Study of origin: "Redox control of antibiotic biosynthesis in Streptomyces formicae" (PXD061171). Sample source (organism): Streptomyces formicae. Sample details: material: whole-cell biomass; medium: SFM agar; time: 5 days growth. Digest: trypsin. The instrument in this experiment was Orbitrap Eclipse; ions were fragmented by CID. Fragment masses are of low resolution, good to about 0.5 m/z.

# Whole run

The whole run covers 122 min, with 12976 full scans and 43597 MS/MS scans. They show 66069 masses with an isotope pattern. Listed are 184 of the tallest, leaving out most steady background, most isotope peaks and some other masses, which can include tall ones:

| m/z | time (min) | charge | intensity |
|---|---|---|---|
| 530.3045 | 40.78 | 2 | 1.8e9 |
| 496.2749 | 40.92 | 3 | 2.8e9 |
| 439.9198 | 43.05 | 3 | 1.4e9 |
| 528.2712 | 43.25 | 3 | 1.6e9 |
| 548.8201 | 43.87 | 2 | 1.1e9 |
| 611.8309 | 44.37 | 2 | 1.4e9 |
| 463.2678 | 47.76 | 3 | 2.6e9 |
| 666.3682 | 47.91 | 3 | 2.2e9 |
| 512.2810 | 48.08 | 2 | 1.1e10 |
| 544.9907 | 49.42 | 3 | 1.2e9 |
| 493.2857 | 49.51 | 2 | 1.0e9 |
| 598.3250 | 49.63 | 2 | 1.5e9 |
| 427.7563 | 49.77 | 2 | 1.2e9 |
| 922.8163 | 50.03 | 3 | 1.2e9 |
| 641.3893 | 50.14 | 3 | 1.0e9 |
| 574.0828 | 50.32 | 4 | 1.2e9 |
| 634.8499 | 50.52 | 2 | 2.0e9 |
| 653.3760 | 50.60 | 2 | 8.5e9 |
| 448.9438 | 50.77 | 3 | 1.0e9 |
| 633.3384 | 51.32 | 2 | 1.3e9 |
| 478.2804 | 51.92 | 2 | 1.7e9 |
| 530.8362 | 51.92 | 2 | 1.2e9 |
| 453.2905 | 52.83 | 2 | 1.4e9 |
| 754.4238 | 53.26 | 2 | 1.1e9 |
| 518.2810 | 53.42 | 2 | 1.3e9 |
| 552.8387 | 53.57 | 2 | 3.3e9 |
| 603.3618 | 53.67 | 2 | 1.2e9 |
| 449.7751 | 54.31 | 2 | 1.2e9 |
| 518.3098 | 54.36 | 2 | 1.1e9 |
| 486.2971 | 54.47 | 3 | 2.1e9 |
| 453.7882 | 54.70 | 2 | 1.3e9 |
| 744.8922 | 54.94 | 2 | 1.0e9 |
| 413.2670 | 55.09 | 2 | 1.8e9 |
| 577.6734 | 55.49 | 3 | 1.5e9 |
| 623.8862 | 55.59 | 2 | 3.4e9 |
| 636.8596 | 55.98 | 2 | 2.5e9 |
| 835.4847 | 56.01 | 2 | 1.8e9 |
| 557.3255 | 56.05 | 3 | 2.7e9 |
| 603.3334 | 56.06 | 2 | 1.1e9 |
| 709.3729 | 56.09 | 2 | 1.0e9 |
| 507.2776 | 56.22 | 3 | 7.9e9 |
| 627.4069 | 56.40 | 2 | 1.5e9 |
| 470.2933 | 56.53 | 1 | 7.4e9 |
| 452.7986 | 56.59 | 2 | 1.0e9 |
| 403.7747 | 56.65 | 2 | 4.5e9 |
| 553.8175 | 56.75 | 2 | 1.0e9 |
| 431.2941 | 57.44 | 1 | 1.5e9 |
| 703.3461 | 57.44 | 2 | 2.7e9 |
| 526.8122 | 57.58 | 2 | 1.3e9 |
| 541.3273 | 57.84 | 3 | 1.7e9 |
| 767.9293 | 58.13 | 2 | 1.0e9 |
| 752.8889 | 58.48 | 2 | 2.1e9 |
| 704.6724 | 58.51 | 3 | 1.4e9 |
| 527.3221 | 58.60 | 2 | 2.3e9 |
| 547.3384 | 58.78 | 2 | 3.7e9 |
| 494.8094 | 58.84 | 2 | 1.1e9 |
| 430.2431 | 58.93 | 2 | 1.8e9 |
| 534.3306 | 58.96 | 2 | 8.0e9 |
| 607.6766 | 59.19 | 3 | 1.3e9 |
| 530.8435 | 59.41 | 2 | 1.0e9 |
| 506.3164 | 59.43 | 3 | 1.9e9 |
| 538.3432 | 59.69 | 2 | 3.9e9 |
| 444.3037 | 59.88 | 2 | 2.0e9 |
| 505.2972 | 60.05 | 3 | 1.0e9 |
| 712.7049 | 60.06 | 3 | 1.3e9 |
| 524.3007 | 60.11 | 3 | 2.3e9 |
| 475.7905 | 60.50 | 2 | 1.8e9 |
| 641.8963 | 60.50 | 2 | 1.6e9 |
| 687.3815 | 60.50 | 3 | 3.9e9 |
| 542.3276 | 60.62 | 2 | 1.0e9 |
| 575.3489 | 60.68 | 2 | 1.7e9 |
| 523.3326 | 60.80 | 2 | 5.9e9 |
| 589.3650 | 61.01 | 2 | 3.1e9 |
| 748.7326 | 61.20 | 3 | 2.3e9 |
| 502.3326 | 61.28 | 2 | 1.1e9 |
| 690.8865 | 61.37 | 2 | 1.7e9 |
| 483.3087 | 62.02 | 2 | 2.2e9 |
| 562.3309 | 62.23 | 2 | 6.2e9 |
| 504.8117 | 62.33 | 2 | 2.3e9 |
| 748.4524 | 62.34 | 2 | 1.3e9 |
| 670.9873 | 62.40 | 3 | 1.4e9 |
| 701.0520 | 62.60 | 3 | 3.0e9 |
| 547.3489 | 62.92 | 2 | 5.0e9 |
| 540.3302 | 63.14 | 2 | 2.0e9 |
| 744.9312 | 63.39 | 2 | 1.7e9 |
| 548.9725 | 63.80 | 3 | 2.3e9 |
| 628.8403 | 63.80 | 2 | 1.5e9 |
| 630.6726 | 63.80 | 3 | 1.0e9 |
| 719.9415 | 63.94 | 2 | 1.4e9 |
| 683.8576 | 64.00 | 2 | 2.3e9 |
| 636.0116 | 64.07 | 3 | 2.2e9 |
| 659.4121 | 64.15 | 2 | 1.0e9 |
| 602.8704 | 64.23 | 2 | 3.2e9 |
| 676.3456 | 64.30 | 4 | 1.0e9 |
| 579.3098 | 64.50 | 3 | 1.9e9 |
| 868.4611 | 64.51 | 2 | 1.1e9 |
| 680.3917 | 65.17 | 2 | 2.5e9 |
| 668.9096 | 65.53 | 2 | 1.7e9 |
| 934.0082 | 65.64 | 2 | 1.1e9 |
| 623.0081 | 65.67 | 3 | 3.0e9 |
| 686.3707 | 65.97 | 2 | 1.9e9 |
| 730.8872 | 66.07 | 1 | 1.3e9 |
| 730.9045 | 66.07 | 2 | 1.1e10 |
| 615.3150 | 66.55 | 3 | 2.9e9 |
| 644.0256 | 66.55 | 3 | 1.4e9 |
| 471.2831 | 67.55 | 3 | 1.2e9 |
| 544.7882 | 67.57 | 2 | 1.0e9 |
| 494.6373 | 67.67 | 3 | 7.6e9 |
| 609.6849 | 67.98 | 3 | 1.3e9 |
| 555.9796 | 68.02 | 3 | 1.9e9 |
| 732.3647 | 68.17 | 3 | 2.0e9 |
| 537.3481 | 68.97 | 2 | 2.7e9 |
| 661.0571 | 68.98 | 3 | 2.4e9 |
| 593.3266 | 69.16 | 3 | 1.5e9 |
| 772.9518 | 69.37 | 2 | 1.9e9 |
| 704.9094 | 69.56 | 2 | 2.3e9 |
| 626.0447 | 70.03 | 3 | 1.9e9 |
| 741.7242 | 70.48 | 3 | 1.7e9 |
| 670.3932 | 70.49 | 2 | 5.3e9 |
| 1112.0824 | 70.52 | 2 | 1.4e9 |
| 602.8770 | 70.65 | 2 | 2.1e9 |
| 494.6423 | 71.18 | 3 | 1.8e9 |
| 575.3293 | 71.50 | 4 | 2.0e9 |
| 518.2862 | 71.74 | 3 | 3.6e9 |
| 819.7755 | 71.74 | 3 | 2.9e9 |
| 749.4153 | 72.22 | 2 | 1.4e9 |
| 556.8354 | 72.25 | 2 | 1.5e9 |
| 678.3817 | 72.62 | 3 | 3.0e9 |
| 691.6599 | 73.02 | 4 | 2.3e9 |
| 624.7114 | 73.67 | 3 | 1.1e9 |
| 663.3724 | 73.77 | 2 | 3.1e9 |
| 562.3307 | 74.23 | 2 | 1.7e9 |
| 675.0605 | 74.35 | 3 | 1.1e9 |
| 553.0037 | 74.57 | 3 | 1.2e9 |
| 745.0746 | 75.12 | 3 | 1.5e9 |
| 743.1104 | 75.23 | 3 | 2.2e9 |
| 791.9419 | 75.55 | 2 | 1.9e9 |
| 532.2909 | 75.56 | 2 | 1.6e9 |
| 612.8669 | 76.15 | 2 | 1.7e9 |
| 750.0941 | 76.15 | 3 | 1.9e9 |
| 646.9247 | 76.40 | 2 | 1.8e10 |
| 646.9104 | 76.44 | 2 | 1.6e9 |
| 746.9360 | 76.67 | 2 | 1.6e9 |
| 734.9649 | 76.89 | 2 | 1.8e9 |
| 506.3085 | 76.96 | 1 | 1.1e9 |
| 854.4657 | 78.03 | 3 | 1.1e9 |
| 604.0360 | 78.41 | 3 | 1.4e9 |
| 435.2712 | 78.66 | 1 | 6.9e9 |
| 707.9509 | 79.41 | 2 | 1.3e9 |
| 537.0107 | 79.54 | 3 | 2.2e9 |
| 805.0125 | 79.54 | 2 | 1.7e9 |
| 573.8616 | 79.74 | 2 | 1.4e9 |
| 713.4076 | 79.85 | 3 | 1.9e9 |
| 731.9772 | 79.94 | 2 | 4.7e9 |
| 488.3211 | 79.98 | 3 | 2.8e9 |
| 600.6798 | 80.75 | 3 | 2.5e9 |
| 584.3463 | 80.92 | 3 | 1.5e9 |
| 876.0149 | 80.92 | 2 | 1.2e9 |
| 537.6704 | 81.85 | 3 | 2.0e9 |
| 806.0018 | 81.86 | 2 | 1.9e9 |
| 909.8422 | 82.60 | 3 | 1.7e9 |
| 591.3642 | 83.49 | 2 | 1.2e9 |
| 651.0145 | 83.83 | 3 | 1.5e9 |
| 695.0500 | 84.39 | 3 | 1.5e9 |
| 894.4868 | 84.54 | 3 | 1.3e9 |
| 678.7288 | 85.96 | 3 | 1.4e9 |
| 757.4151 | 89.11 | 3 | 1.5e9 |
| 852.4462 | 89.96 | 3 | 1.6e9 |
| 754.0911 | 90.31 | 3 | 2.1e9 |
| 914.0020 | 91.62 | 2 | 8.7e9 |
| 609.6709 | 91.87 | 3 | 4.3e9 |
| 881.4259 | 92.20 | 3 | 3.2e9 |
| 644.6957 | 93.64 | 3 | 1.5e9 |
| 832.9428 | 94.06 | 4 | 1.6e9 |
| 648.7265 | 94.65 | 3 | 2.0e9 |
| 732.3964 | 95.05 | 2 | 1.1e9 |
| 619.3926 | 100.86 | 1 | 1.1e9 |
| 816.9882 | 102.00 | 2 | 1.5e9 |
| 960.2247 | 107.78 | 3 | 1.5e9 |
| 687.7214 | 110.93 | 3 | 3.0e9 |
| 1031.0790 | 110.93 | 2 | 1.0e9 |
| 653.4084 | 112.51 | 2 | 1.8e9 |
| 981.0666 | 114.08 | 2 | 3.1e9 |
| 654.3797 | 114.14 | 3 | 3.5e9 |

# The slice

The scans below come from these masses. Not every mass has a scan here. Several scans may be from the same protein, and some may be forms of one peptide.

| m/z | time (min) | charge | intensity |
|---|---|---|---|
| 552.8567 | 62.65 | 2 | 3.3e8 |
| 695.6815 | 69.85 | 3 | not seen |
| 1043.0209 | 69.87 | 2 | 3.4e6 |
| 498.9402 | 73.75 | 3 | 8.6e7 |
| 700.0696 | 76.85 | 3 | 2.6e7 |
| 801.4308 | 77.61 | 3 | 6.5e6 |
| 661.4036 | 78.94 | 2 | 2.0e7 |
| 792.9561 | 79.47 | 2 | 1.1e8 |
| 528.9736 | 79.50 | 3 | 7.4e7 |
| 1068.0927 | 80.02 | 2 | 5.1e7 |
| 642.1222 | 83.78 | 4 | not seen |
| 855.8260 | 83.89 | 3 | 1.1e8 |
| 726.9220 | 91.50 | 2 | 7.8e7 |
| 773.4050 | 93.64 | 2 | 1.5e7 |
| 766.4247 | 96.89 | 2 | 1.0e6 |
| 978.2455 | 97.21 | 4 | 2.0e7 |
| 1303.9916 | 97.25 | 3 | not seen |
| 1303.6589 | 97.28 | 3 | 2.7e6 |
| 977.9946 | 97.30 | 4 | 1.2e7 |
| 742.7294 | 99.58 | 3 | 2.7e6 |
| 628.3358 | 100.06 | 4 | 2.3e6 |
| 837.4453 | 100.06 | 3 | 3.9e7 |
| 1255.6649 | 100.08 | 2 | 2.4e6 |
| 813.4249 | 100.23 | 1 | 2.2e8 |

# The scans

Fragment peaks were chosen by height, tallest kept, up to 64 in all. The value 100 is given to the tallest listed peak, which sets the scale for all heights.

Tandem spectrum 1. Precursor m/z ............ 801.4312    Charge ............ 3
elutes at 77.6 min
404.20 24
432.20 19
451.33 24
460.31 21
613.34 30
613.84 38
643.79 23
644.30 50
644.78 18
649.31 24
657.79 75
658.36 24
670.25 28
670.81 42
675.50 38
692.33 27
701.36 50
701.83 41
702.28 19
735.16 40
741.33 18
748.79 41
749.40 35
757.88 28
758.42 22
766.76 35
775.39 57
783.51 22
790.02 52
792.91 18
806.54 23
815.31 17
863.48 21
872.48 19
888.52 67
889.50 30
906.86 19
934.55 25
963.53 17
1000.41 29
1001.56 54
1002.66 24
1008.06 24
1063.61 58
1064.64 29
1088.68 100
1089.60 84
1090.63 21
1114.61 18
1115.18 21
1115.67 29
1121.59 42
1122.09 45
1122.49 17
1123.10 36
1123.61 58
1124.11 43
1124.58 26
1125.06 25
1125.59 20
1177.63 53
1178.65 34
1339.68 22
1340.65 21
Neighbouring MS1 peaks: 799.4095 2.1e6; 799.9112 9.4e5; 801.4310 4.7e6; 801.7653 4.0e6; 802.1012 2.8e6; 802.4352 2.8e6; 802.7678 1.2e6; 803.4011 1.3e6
What each peak is:
y4 460.31
y8 888.52
y9 1001.56
y10 1088.68
y11²⁺ 613.34
y13 1339.68
y13²⁺ 670.81
y14²⁺ 735.16
y20²⁺ 1000.41
b4 675.50
b5 806.54
b6 863.48
b7 934.55
b8 1063.61
b10 1177.63
b11²⁺ 657.79
b12²⁺ 701.36
b13²⁺ 757.88
b14²⁺ 815.31
b20²⁺ 1114.61
b12-H2O²⁺ 692.33
y8 M+1 889.50
y9 M+1 1002.66
b8 M+1 1064.64
y10 M+1 1089.60
b10 M+1 1178.65
y13 M+1 1340.65
Sequences that fit:
* [TMTpro]-VASLMGAEGGHSINNSLATLR - very strong, 99%

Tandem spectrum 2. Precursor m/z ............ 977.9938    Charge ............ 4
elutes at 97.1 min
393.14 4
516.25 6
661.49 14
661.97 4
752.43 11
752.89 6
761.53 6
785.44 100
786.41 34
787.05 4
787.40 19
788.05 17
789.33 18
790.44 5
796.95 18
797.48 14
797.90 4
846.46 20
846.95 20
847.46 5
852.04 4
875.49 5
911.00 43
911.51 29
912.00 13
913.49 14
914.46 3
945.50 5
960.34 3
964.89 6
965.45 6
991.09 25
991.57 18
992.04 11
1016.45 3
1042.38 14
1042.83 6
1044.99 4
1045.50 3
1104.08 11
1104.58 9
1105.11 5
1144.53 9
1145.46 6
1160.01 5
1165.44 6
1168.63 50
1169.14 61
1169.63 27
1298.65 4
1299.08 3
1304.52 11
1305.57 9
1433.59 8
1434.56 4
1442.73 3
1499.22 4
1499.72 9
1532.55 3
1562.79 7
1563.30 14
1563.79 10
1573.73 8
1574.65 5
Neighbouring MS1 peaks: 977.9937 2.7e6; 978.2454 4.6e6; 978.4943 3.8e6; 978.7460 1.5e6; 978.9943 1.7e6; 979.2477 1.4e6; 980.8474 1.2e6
What each peak is:
y4 516.25
y7 785.44
y7²⁺ 393.14
y8 913.49
y14 1573.73
y15²⁺ 852.04
y17²⁺ 964.89
y18²⁺ 1044.99
b6 875.49
b10²⁺ 661.49
b12²⁺ 761.53
b13²⁺ 796.95
b14²⁺ 846.46
b15²⁺ 911.00
b16²⁺ 991.09
b18²⁺ 1104.08
b19²⁺ 1168.63
b21²⁺ 1298.65
b26²⁺ 1562.79
y7 M+1 786.41
y8 M+1 914.46
y14 M+1 1574.65
Sequences that fit:
* [TMTpro]-ELGSALPHLVSLAVEC[Carbamidomethyl]PEEPYDGDLQPGDVELR - strong, 90%

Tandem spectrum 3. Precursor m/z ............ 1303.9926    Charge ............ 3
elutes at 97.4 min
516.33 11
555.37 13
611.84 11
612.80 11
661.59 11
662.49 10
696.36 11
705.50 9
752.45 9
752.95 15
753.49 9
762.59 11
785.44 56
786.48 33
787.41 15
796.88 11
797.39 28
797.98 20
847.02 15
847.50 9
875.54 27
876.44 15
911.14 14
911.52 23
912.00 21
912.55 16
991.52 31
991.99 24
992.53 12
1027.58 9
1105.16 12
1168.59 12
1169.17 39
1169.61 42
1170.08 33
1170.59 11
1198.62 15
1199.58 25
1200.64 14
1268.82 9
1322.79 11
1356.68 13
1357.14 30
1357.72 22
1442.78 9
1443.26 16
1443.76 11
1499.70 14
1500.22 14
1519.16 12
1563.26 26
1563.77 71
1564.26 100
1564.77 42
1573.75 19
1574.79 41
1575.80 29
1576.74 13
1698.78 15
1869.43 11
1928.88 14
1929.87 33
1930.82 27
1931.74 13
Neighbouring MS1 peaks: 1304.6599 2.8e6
What each peak is:
y4 516.33
y7 785.44
y11 1198.62
y14 1573.75
y17 1928.88
b5 762.59
b6 875.54
b8²⁺ 555.37
b9²⁺ 611.84
b10²⁺ 661.59
b13²⁺ 797.39
b15²⁺ 911.14
b16²⁺ 991.52
b19²⁺ 1168.59
b22²⁺ 1356.68
b26²⁺ 1563.26
a6 847.50
y7 M+1 786.48
b6 M+1 876.44
Sequences that fit:
* [TMTpro]-ELGSALPHLVSLAVEC[Carbamidomethyl]PEEPYDGDLQPGDVELR picked at isotope +1 - strong, 85%
* something unlisted - very weak, 15%

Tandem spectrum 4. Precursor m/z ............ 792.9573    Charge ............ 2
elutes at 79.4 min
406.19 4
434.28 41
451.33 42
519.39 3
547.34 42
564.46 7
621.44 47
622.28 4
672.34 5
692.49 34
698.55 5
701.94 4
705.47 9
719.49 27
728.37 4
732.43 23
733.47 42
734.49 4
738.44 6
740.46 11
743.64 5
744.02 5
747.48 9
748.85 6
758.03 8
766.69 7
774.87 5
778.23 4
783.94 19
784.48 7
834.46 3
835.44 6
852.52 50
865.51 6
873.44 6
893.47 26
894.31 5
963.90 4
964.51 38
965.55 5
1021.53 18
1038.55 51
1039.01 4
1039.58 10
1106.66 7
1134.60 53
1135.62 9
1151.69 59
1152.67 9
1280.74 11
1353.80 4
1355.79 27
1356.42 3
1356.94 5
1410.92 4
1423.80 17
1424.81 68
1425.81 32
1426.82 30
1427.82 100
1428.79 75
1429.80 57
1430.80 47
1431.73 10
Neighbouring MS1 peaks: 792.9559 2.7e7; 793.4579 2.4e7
What each peak is:
y1 451.33
y2 564.46
y3 621.44
y4 692.49
y5 852.52
y6 1038.55
y7 1151.69
b1 434.28
b2 547.34
b3 733.47
b4 893.47
b5 964.51
b6 1021.53
b7 1134.60
y5-H2O 834.46
y5-NH3 835.44
a1 406.19
a2 519.39
a3 705.47
a4 865.51
a7 1106.66
parent-H2O²⁺ 783.94
y3 M+1 622.28
b3 M+1 734.49
b4 M+1 894.31
b5 M+1 965.55
b7 M+1 1135.62
y7 M+1 1152.67
Sequences that fit:
* [TMTpro]-ELWC[Carbamidomethyl]AGLK[TMTpro] - very strong, 99%

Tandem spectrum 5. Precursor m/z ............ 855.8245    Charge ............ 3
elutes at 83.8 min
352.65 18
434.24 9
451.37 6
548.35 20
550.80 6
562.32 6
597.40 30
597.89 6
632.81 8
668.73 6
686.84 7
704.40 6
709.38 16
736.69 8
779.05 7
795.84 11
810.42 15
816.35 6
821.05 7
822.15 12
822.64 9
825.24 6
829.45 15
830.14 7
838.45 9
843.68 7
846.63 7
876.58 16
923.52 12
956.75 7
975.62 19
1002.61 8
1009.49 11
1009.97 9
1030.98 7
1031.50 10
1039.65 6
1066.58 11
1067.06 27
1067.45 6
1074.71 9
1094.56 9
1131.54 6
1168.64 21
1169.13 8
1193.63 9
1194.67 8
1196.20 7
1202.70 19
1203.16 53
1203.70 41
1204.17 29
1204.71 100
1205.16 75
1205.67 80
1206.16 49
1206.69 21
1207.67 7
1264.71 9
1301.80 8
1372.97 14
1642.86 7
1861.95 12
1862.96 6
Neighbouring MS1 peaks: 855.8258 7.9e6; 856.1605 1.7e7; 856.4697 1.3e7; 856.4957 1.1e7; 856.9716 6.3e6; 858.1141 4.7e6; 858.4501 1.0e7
What each peak is:
y1 451.37
y2 548.35
y3 704.40
y3²⁺ 352.65
y5 876.58
y6 975.62
y7 1074.71
y8 1202.70
y9 1301.80
y10 1372.97
y10²⁺ 686.84
y11²⁺ 736.69
y13 1642.86
y13²⁺ 822.15
y16²⁺ 1002.61
y16³⁺ 668.73
y17²⁺ 1031.50
y18²⁺ 1067.06
b1 434.24
b3 562.32
b4 709.38
b5 810.42
b6 923.52
b8 1094.56
b9 1193.63
b9²⁺ 597.40
b10 1264.71
b10²⁺ 632.81
b13²⁺ 795.84
b16 1861.95
b17²⁺ 1009.49
b9 M+1 1194.67
b16 M+1 1862.96
Sequences that fit:
* [TMTpro]-EAGFTIGNVAVQVVGDRPK[TMTpro] - very strong, 99%

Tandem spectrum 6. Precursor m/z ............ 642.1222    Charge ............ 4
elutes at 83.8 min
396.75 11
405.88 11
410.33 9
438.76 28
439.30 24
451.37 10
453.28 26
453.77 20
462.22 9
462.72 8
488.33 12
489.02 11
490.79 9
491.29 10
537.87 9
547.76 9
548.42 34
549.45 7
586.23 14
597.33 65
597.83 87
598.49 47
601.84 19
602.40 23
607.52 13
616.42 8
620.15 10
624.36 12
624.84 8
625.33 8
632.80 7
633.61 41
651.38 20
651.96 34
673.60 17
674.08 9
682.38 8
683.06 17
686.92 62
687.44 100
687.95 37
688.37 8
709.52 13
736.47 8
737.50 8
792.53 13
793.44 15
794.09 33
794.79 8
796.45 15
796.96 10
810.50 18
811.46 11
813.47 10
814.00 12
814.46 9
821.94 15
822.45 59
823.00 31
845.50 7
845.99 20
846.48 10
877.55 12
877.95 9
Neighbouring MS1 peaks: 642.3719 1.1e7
The same neutral mass as scan 5, at another charge and at about the same time. The peaks in common include scan 5's b5, b9²⁺, b10²⁺, y1, y2, y10²⁺, y11²⁺ and y13²⁺.
What each peak is:
y1 451.37
y2 548.42
y9²⁺ 651.38
y10²⁺ 686.92
y11²⁺ 736.47
y13²⁺ 822.45
b4 709.52
b5 810.50
b9²⁺ 597.33
b10²⁺ 632.80
b11²⁺ 682.38
b14²⁺ 845.50
b12-H2O²⁺ 737.50
y2 M+1 549.45
b5 M+1 811.46
Sequences that fit:
* [TMTpro]-EAGFTIGNVAVQVVGDRPK[TMTpro] - very strong, 99%

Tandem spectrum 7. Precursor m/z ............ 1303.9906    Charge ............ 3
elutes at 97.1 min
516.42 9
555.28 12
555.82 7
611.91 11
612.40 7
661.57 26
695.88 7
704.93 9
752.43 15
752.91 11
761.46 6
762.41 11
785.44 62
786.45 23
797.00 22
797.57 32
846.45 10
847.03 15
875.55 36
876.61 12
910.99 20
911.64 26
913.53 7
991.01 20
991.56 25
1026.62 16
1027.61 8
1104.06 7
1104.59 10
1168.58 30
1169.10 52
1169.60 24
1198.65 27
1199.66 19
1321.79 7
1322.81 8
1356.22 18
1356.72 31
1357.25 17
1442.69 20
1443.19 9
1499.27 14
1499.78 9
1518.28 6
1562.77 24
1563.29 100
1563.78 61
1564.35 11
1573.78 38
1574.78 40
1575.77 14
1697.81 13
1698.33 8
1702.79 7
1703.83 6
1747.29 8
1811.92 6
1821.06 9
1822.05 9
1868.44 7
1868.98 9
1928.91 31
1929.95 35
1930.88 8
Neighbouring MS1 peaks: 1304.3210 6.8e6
What each peak is: no ion series assigned
Sequences that fit: unknown

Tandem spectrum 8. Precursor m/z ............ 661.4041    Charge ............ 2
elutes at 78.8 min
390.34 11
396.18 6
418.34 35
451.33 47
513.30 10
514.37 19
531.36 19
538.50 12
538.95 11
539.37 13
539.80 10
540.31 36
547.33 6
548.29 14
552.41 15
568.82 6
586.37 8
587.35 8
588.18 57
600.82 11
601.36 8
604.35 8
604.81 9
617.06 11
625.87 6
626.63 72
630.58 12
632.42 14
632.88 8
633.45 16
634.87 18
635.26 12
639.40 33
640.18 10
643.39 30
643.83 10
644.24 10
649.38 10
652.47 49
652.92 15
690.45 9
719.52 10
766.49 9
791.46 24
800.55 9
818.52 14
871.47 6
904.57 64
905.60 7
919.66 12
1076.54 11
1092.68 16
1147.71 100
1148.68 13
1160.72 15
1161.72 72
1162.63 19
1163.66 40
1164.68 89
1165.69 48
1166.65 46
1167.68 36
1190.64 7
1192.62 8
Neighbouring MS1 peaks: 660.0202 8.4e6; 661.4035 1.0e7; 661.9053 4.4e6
What each peak is:
y6 690.45
y7 791.46
y7²⁺ 396.18
y8 904.57
b1 418.34
b2 531.36
b3 632.42
b4 719.52
b5 818.52
b6 919.66
b8 1147.71
y5-NH3 586.37
b2-H2O 513.30
b5-H2O 800.55
a1 390.34
parent-H2O²⁺ 652.47
y8 M+1 905.60
b8 M+1 1148.68
Sequences that fit:
* [TMTpro]-LLTSVTLDR - very strong, 99%

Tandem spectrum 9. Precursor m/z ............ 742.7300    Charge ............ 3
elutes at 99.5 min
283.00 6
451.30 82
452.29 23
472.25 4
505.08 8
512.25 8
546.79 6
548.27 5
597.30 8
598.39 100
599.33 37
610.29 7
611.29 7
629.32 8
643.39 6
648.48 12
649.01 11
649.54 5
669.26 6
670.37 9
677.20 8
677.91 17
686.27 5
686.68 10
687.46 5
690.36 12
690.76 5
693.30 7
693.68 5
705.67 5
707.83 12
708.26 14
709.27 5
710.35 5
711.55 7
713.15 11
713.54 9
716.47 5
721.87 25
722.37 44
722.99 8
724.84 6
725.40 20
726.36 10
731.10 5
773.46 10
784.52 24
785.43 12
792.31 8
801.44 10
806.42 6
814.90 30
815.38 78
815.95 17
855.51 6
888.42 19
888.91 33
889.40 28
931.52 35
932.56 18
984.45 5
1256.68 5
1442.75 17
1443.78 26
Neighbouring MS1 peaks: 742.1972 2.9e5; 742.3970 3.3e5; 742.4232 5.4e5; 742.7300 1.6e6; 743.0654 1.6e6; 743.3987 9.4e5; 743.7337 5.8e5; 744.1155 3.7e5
What each peak is:
y1 451.30
y2 598.39
y3 784.52
y4 855.51
y8²⁺ 648.48
b3 610.29
b4 773.46
b6 931.52
b9 1256.68
b10²⁺ 686.68
b11 1442.75
b11²⁺ 721.87
b12²⁺ 815.38
b13²⁺ 888.91
b11-H2O²⁺ 713.15
y9-NH3²⁺ or y9-H2O²⁺ 690.36
y1 M+1 452.29
y2 M+1 599.33
y3 M+1 785.43
b6 M+1 932.56
Sequences that fit:
* [TMTpro]-SAFYGTPDLDAWFK[TMTpro] - very strong, 99%

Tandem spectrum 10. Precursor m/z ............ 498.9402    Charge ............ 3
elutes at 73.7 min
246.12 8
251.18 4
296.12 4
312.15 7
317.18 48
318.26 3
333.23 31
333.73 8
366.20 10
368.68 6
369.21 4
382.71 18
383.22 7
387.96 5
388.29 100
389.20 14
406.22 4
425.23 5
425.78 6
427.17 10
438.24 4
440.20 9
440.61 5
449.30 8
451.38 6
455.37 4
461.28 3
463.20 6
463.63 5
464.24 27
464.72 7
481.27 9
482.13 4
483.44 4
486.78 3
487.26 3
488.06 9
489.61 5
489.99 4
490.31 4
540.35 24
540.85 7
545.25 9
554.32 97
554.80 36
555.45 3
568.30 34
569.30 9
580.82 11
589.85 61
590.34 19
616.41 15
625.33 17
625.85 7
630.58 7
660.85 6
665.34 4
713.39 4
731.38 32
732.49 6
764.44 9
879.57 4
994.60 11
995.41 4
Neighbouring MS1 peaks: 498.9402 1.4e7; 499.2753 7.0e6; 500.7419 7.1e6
What each peak is:
y2 246.12
y3 317.18
y4 388.29
y5²⁺ 251.18
y6 616.41
y7 731.38
y7²⁺ 366.20
y9²⁺ 464.24
b5 568.30
b6 665.34
b6²⁺ 333.23
b7 764.44
b7²⁺ 382.71
b8 879.57
b8²⁺ 440.20
b9 994.60
b10²⁺ 554.32
b11²⁺ 589.85
b12²⁺ 625.33
b13²⁺ 660.85
y7-H2O 713.39
b10-H2O²⁺ 545.25
b11-H2O²⁺ 580.82
a5 or y11-H2O²⁺ 540.35
y4 M+1 389.20
b5 M+1 569.30
y7 M+1 732.49
b9 M+1 995.41
Sequences that fit:
* FHLAVPVDDLAAAR - very strong, 99%

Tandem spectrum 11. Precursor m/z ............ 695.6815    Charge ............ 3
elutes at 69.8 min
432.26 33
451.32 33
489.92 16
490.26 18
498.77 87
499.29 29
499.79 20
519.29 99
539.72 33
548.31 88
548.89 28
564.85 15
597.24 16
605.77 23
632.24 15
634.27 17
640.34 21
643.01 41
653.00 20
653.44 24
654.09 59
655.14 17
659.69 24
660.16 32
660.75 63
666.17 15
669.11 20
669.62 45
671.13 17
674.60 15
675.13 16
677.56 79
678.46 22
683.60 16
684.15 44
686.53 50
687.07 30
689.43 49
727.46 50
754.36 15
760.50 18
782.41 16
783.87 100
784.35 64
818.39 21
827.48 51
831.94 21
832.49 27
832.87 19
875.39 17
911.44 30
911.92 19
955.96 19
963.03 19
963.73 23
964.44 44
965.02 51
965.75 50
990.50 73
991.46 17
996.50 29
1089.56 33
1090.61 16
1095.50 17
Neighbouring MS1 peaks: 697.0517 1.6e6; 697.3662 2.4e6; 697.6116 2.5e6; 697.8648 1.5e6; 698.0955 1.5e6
What each peak is:
y3 432.26
y4 519.29
y5 632.24
y6 689.43
y7 818.39
y8 875.39
y9 990.50
y10 1089.56
b3 640.34
b4 754.36
b6 996.50
b7 1095.50
b8²⁺ 605.77
b9²⁺ 634.27
b11²⁺ 727.46
b12²⁺ 783.87
b13²⁺ 827.48
b15²⁺ 955.96
b14-H2O²⁺ 911.44
y9 M+1 991.46
y10 M+1 1090.61
Sequences that fit:
* [TMTpro]-STFNNQVDGEGISWAR - very strong, 99%

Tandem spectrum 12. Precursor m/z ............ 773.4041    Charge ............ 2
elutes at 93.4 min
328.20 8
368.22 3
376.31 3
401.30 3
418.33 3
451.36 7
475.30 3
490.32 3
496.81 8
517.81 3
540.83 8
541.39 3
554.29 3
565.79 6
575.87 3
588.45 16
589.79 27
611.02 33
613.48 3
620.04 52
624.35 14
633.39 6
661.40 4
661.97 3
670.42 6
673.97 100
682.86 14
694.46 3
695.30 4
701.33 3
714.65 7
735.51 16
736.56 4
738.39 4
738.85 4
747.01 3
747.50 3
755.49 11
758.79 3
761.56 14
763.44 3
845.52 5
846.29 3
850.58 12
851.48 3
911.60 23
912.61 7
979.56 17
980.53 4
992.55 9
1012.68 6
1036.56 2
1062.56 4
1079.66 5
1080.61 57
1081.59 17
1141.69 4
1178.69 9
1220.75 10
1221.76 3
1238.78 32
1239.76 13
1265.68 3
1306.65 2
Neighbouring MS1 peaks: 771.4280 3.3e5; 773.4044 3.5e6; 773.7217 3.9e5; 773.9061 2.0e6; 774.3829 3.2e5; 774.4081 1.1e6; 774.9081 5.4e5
What each peak is:
y3 368.22
y4 554.29
y5 701.33
b1 376.31
b3 490.32
b7 845.52
b8 992.55
b9 1178.69
b10 1265.68
Sequences that fit:
* [TMTpro]-AGGVGAQFWSVY - strong, 90%

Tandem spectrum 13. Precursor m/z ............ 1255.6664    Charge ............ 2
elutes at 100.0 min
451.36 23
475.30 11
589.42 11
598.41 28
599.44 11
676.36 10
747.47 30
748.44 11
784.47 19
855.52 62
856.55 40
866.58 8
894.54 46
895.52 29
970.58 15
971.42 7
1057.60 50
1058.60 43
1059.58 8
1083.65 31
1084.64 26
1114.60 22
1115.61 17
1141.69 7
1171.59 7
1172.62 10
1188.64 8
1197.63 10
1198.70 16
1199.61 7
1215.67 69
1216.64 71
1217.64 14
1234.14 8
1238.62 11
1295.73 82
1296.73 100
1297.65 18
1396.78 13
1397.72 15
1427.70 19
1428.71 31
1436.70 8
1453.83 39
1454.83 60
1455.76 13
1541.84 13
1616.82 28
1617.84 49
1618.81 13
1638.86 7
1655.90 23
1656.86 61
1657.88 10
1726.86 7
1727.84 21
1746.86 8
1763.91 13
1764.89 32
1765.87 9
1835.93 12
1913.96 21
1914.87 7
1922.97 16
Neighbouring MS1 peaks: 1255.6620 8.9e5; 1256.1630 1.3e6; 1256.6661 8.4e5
Against scan 9, this peptide measures about 284.15 Da heavier. Shared peaks include scan 9's y1, y2, y3 and y4. Moved by the same mass: that scan's b3 to 894.54 (b6 here), b4 to 1057.60 (b7 here), b6 to 1215.67 (b9 here), b11 to 1726.86 (b14 here).
What each peak is:
y1 451.36
y2 598.41
y3 784.47
y4 855.52
y5 970.58
y6 1083.65
y7 1198.70
y8 1295.73
y9 1396.78
y10 1453.83
y11 1616.82
y12 1763.91
b2 475.30
b3 589.42
b4 676.36
b5 747.47
b6 894.54
b7 1057.60
b8 1114.60
b9 1215.67
b11 1427.70
b13 1655.90
b14 1726.86
y10-NH3 1436.70
y12-NH3 1746.86
b9-H2O 1197.63
b13-NH3 1638.86
a6 866.58
y2 M+1 599.44
b5 M+1 748.44
y4 M+1 856.55
b6 M+1 895.52
y5 M+1 971.42
b7 M+1 1058.60
y6 M+1 1084.64
b8 M+1 1115.61
y7 M+1 1199.61
Sequences that fit:
* [TMTpro]-AVNSAFYGTPDLDAWFK[TMTpro] - very strong, 99%

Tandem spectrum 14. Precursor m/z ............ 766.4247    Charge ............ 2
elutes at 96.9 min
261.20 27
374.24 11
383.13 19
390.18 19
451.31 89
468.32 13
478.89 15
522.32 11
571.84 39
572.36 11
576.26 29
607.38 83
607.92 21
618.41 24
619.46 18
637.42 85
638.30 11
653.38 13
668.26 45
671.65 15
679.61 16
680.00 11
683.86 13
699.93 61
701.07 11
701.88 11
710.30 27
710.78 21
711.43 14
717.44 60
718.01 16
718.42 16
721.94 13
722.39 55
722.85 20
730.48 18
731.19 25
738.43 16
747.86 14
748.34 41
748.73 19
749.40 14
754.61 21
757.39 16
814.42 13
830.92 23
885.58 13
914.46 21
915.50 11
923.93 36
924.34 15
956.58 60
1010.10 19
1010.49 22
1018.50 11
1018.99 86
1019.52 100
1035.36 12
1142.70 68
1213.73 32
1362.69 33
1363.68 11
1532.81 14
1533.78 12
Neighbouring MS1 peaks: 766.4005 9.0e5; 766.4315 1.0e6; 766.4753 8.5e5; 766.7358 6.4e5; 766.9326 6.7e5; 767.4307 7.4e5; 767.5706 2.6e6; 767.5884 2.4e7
What each peak is:
y4 390.18
y5 576.26
y9 914.46
b3 618.41
b5 814.42
b6 885.58
b7 956.58
b8 1142.70
b9 1213.73
y10-NH3 1010.49
parent-H2O²⁺ 757.39
y9 M+1 915.50
Sequences that fit:
* [TMTpro]-LSLPVAAWAQGD - very strong, 99%

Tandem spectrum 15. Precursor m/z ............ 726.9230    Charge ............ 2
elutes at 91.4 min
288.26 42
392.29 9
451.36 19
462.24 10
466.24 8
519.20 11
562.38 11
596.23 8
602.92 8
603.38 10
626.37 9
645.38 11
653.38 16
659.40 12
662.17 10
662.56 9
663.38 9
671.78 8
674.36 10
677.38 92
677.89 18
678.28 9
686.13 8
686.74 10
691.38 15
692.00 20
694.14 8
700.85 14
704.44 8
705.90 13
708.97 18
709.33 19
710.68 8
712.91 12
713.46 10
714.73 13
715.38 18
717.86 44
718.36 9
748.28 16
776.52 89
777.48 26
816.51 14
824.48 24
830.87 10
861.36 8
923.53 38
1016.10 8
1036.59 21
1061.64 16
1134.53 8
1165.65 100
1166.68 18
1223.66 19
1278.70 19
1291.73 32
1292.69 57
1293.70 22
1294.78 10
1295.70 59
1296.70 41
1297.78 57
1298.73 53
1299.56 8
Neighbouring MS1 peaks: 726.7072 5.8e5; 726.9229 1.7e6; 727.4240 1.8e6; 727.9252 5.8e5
What each peak is:
y2 288.26
y6 776.52
y9 1061.64
b1 392.29
b3 562.38
b4 677.38
b5 824.48
b6 923.53
b7 1036.59
b8 1165.65
b9 1278.70
b4-H2O 659.40
parent-H2O²⁺ 717.86
y6 M+1 777.48
b8 M+1 1166.68
Sequences that fit:
* [TMTpro]-SGLDFVIEIR - very strong, 99%

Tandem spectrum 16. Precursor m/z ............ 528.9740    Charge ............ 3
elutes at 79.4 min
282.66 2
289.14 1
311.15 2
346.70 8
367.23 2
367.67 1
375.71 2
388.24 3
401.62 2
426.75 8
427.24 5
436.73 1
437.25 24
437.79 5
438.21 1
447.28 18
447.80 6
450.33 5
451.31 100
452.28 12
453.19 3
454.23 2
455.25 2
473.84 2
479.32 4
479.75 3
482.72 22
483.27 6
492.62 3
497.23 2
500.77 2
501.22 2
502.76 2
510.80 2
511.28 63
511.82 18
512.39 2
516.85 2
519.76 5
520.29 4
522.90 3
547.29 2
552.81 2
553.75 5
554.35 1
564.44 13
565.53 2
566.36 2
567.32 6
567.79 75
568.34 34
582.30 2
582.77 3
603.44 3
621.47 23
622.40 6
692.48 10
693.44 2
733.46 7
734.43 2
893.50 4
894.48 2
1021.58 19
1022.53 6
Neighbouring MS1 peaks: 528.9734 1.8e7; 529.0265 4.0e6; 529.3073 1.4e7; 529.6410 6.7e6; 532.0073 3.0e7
The same neutral mass as scan 4, in a different charge state and at about the same time. Recurring here: scan 4's b2, b3, b4, b6, y1, y2, y3 and y4.
What each peak is:
y1 451.31
y2 564.44
y3 621.47
y4 692.48
y4²⁺ 346.70
y5²⁺ 426.75
y6²⁺ 519.76
b2 547.29
b3 733.46
b4 893.50
b4²⁺ 447.28
b5²⁺ 482.72
b6 1021.58
b6²⁺ 511.28
b7²⁺ 567.79
y3-H2O 603.44
y1 M+1 452.28
y2 M+1 565.53
y3 M+1 622.40
y4 M+1 693.44
b3 M+1 734.43
b4 M+1 894.48
b6 M+1 1022.53
Sequences that fit:
* [TMTpro]-ELWC[Carbamidomethyl]AGLK[TMTpro] - very strong, 99%

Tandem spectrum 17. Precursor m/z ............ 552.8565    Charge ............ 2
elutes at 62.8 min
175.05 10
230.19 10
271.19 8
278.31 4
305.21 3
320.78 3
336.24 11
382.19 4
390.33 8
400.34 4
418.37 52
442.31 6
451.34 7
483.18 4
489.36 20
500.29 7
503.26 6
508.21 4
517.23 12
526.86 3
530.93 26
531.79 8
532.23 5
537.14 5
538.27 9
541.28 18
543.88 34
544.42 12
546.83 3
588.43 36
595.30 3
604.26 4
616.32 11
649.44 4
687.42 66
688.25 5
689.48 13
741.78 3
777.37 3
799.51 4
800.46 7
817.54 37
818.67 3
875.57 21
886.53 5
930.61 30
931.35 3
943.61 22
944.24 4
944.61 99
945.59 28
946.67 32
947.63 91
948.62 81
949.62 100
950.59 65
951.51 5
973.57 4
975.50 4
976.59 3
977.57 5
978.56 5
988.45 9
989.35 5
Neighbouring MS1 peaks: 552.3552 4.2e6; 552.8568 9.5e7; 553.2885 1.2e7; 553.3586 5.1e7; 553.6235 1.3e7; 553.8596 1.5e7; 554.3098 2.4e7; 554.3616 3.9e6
What each peak is:
y1 175.05
y4 517.23
y5 616.32
y6 687.42
b1 418.37
b2 489.36
b3 588.43
b4 689.48
b5 817.54
b6 930.61
y2-NH3 271.19
y4-NH3 500.29
b5-H2O 799.51
b5-NH3 800.46
a1 390.33
parent-H2O²⁺ 543.88
y6 M+1 688.25
b5 M+1 818.67
Sequences that fit:
* [TMTpro]-IAVTQLR - very strong, 99%

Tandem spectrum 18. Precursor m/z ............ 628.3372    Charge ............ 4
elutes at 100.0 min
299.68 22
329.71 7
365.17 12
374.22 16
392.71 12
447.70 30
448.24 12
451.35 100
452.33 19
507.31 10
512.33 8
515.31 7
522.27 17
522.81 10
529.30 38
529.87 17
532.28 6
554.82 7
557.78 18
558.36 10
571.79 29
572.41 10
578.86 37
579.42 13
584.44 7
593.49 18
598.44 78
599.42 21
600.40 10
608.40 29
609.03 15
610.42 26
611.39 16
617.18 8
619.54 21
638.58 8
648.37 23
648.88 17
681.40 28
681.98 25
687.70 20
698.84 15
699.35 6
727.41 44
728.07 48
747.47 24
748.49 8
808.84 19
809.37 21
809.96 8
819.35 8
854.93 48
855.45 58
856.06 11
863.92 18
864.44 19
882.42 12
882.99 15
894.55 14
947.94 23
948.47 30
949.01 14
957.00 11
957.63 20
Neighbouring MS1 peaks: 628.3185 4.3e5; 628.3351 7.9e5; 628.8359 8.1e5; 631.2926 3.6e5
Same neutral mass as scan 13, in a different charge state and at about the same time. Recurring here: scan 13's b5, b6, y1, y2 and y4.
What each peak is:
y1 451.35
y2 598.44
y4 855.45
y9²⁺ 698.84
y10²⁺ 727.41
y12²⁺ 882.42
b5 747.47
b6 894.55
b8²⁺ 557.78
b9²⁺ 608.40
b14²⁺ 863.92
b15²⁺ 957.00
b3-NH3 572.41
b13-H2O²⁺ 819.35
b14-H2O²⁺ 854.93
y1 M+1 452.33
y2 M+1 599.42
b5 M+1 748.49
Sequences that fit:
* [TMTpro]-AVNSAFYGTPDLDAWFK[TMTpro] - very strong, 99%

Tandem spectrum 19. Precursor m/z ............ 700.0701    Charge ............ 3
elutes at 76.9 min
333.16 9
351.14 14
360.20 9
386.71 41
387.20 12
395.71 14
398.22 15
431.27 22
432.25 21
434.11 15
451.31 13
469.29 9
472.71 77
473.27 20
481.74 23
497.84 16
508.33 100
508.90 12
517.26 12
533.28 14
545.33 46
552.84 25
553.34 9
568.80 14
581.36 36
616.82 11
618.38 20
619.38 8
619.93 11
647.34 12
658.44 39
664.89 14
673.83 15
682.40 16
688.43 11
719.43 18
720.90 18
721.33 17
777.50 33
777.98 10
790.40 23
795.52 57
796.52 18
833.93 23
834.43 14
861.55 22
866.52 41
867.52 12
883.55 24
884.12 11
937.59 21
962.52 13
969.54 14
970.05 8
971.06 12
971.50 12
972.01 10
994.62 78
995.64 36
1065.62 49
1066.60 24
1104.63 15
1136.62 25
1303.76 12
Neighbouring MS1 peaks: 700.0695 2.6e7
What each peak is:
y3 333.16
y4 432.25
y5 545.33
y6 658.44
y7 795.52
y7²⁺ 398.22
y8 866.52
y9 937.59
y9²⁺ 469.29
y10 994.62
y10²⁺ 497.84
y11 1065.62
y11²⁺ 533.28
y12 1136.62
y12²⁺ 568.80
b3 618.38
b4 719.43
b5 790.40
b6 861.55
b9 1104.63
b9²⁺ 552.84
b10²⁺ 581.36
b11²⁺ 616.82
b12 1303.76
b13²⁺ 720.90
b14²⁺ 777.50
b15²⁺ 833.93
b16²⁺ 883.55
b7 or b18²⁺ 962.52
y7 M+1 796.52
y8 M+1 867.52
y10 M+1 995.64
y11 M+1 1066.60
Sequences that fit:
* [TMTpro]-EALTAATAAGAAHIIVTGR - very strong, 99%

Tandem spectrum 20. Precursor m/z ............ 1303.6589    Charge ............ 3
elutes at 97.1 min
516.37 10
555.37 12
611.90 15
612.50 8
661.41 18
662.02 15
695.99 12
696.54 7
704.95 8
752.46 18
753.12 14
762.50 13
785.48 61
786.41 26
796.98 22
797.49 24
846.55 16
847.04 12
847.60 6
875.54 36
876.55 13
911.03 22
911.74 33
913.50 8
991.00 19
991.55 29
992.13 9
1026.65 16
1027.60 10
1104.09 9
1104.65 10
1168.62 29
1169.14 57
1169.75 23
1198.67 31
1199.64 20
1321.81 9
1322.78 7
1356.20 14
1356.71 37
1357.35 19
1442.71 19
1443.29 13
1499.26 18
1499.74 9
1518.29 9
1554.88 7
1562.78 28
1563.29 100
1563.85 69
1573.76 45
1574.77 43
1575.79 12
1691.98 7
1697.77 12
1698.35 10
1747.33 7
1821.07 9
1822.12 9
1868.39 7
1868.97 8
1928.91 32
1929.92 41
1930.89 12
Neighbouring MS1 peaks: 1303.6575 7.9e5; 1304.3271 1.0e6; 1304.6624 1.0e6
The same neutral mass as scan 2, in a different charge state and at about the same time. Recurring here: scan 2's b16²⁺, b18²⁺, b19²⁺, b26²⁺, y4, y7, y8 and y14.
What each peak is:
y4 516.37
y7 785.48
y8 913.50
y9 1026.65
y11 1198.67
y14 1573.76
y17 1928.91
b5 762.50
b6 875.54
b8²⁺ 555.37
b9²⁺ 611.90
b10 1321.81
b10²⁺ 661.41
b11²⁺ 704.95
b13²⁺ 796.98
b14 1691.98
b14²⁺ 846.55
b15 1821.07
b15²⁺ 911.03
b16²⁺ 991.00
b18²⁺ 1104.09
b19²⁺ 1168.62
b22²⁺ 1356.20
b26²⁺ 1562.78
b29²⁺ 1697.77
b30²⁺ 1747.33
b32²⁺ 1868.39
y7 M+1 786.41
b6 M+1 876.55
y9 M+1 1027.60
y11 M+1 1199.64
b10 M+1 1322.78
y14 M+1 1574.77
b15 M+1 1822.12
y17 M+1 1929.92
Sequences that fit:
* [TMTpro]-ELGSALPHLVSLAVEC[Carbamidomethyl]PEEPYDGDLQPGDVELR - very strong, 99%

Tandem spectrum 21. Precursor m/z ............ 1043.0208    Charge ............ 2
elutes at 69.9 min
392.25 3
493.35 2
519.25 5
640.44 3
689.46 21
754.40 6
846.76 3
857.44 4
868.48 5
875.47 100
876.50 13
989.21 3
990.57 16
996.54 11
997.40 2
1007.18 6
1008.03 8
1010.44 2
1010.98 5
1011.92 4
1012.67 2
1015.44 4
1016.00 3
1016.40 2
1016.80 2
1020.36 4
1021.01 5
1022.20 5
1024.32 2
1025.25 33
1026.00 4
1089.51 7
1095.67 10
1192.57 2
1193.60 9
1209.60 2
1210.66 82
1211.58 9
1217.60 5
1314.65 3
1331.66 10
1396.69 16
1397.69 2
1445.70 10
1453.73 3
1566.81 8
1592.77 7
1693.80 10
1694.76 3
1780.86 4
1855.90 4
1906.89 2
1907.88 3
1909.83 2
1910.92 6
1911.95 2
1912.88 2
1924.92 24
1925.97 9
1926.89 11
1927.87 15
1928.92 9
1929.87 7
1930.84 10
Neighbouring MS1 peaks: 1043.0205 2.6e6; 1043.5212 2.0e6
Same neutral mass as scan 11, in a different charge state and at about the same time. The peaks in common include scan 11's b4, b6, b7, y4, y6, y8, y9 and y10.
What each peak is:
y4 519.25
y6 689.46
y8 875.47
y9 990.57
y10 1089.51
y11 1217.60
y12 1331.66
y13 1445.70
y14 1592.77
y15 1693.80
b1 392.25
b2 493.35
b3 640.44
b4 754.40
b5 868.48
b6 996.54
b7 1095.67
b8 1210.66
b10 1396.69
b11 1453.73
b12 1566.81
b15 1910.92
y8-H2O 857.44
y12-NH3 1314.65
b8-H2O 1192.57
b8-NH3 1193.60
y8 M+1 876.50
b6 M+1 997.40
b8 M+1 1211.58
b10 M+1 1397.69
y15 M+1 1694.76
b15 M+1 1911.95
Sequences that fit:
* [TMTpro]-STFNNQVDGEGISWAR - very strong, 99%

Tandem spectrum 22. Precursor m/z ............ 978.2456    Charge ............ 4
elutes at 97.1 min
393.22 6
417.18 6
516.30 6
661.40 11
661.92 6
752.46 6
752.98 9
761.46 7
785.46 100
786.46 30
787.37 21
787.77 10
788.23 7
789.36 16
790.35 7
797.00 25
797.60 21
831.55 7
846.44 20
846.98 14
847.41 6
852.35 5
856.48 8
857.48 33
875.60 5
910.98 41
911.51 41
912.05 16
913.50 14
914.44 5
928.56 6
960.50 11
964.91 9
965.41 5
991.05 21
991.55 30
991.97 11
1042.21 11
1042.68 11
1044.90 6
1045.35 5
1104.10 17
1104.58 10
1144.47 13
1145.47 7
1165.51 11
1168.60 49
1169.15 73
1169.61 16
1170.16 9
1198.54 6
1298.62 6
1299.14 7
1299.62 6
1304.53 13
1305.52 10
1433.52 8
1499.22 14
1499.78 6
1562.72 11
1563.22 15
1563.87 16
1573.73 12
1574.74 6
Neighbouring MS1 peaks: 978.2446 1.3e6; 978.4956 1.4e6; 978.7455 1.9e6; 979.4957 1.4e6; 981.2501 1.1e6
What each peak is:
y3 417.18
y4 516.30
y7 785.46
y7²⁺ 393.22
y8 913.50
y11 1198.54
y14 1573.73
y17²⁺ 964.91
y18²⁺ 1044.90
b6 875.60
b10²⁺ 661.40
b12²⁺ 761.46
b13²⁺ 797.00
b14²⁺ 846.44
b15²⁺ 910.98
b16²⁺ 991.05
b18²⁺ 1104.10
b19²⁺ 1168.60
b21²⁺ 1298.62
b25²⁺ 1499.22
b26²⁺ 1563.22
b6-H2O 857.48
y7 M+1 786.46
y8 M+1 914.44
y14 M+1 1574.74
Sequences that fit:
* [TMTpro]-ELGSALPHLVSLAVEC[Carbamidomethyl]PEEPYDGDLQPGDVELR picked at isotope +1 - very strong, 99%

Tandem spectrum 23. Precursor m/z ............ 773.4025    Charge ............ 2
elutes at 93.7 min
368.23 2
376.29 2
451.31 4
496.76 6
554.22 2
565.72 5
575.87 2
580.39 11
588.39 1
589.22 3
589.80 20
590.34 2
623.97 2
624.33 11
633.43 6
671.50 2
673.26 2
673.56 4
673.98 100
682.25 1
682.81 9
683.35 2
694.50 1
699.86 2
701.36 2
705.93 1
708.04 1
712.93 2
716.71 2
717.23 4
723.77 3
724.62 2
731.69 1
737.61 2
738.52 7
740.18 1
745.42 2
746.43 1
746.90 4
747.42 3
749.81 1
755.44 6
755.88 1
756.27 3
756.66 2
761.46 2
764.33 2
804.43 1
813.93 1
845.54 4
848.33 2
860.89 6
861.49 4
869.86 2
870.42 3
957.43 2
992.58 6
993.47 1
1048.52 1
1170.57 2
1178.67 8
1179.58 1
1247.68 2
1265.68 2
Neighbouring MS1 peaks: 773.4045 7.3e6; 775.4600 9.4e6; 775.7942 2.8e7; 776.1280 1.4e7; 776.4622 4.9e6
The same precursor as scan 12 and at about the same time. Shared peaks include that scan's b1, b7, b8, b9, b10 and y5.
What each peak is:
y5 701.36
y8 957.43
y11 1170.57
b1 376.29
b7 845.54
b8 992.58
b9 1178.67
b10 1265.68
y5-H2O 683.35
b8 M+1 993.47
b9 M+1 1179.58
Sequences that fit:
* [TMTpro]-AGGVGAQFWSVY - strong, 90%

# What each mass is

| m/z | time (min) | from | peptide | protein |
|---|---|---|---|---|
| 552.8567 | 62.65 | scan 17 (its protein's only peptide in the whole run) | [TMTpro]-IAVTQLR | cpaB (rests on one peptide) |
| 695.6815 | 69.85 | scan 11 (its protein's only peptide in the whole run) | [TMTpro]-STFNNQVDGEGISWAR | Phage Gp37Gp68 (A0A291QIE9) (rests on one peptide) |
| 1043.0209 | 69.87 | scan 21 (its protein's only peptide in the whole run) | [TMTpro]-STFNNQVDGEGISWAR | Phage Gp37Gp68 (A0A291QIE9) (rests on one peptide) |
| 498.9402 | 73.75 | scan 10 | FHLAVPVDDLAAAR | Putative dioxygenase (A0A291Q2L2) |
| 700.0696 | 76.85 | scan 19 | [TMTpro]-EALTAATAAGAAHIIVTGR | HMP-PP hydrolase (Pyridoxal phosphatase) Cof (A0A291QC26) |
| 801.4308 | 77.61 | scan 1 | [TMTpro]-VASLMGAEGGHSINNSLATLR | Putative dipeptidase (A0A291Q9J8) |
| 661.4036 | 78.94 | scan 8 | [TMTpro]-LLTSVTLDR | HMP-PP hydrolase (Pyridoxal phosphatase) Cof (A0A291QC26) |
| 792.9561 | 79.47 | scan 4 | [TMTpro]-ELWC[Carbamidomethyl]AGLK[TMTpro] | ispF |
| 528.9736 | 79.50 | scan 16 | [TMTpro]-ELWC[Carbamidomethyl]AGLK[TMTpro] | ispF |
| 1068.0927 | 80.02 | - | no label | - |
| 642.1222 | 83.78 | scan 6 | [TMTpro]-EAGFTIGNVAVQVVGDRPK[TMTpro] | ispF |
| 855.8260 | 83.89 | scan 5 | [TMTpro]-EAGFTIGNVAVQVVGDRPK[TMTpro] | ispF |
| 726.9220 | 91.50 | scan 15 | [TMTpro]-SGLDFVIEIR | Uncharacterized protein (A0A291Q124) |
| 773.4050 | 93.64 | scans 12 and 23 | [TMTpro]-AGGVGAQFWSVY | Putative dipeptidase (A0A291Q9J8) |
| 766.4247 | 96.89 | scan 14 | [TMTpro]-LSLPVAAWAQGD | Uncharacterized protein (A0A291Q124) |
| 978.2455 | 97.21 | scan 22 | [TMTpro]-ELGSALPHLVSLAVEC[Carbamidomethyl]PEEPYDGDLQPGDVELR picked at isotope +1 | Uncharacterized protein (A0A291Q124) |
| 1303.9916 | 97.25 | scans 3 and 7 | [TMTpro]-ELGSALPHLVSLAVEC[Carbamidomethyl]PEEPYDGDLQPGDVELR picked at isotope +1 | Uncharacterized protein (A0A291Q124) |
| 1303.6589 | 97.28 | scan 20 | [TMTpro]-ELGSALPHLVSLAVEC[Carbamidomethyl]PEEPYDGDLQPGDVELR | Uncharacterized protein (A0A291Q124) |
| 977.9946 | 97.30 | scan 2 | [TMTpro]-ELGSALPHLVSLAVEC[Carbamidomethyl]PEEPYDGDLQPGDVELR | Uncharacterized protein (A0A291Q124) |
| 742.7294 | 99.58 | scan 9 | [TMTpro]-SAFYGTPDLDAWFK[TMTpro] | Isochorismatase (A0A291QD41) |
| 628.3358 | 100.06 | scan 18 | [TMTpro]-AVNSAFYGTPDLDAWFK[TMTpro] | Isochorismatase (A0A291QD41) |
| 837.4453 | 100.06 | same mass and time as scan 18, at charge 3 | [TMTpro]-AVNSAFYGTPDLDAWFK[TMTpro] | Isochorismatase (A0A291QD41) |
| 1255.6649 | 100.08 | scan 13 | [TMTpro]-AVNSAFYGTPDLDAWFK[TMTpro] | Isochorismatase (A0A291QD41) |
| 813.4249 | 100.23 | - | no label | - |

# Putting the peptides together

- Scans 1, 12 and 23: 2 peptides of Putative dipeptidase (KY5_3220c, A0A291Q9J8). These scans cover residues 57-68 and 118-138 of its 394 residues.
- Scans 2, 3, 14, 15, 20 and 22: 3 peptides of Uncharacterized protein (KY5_0177c, A0A291Q124). These scans cover residues 19-51, 61-70 and 105-116 of its 116 residues.
- Scans 4, 5, 6 and 16: 2 peptides of 2-C-methyl-D-erythritol 2,4-cyclodiphosphate synthase (ispF, A0A291QAC2). These scans cover residues 34-41 and 104-122 of its 174 residues.
- Scans 8 and 19: 2 peptides of HMP-PP hydrolase (Pyridoxal phosphatase) Cof (KY5_3987, A0A291QC26). These scans cover residues 37-55 and 89-97 of its 275 residues.
- Scans 9, 13 and 18: 2 peptides of Isochorismatase (KY5_4524c, A0A291QD41). These scans cover residues 94-110 of its 194 residues.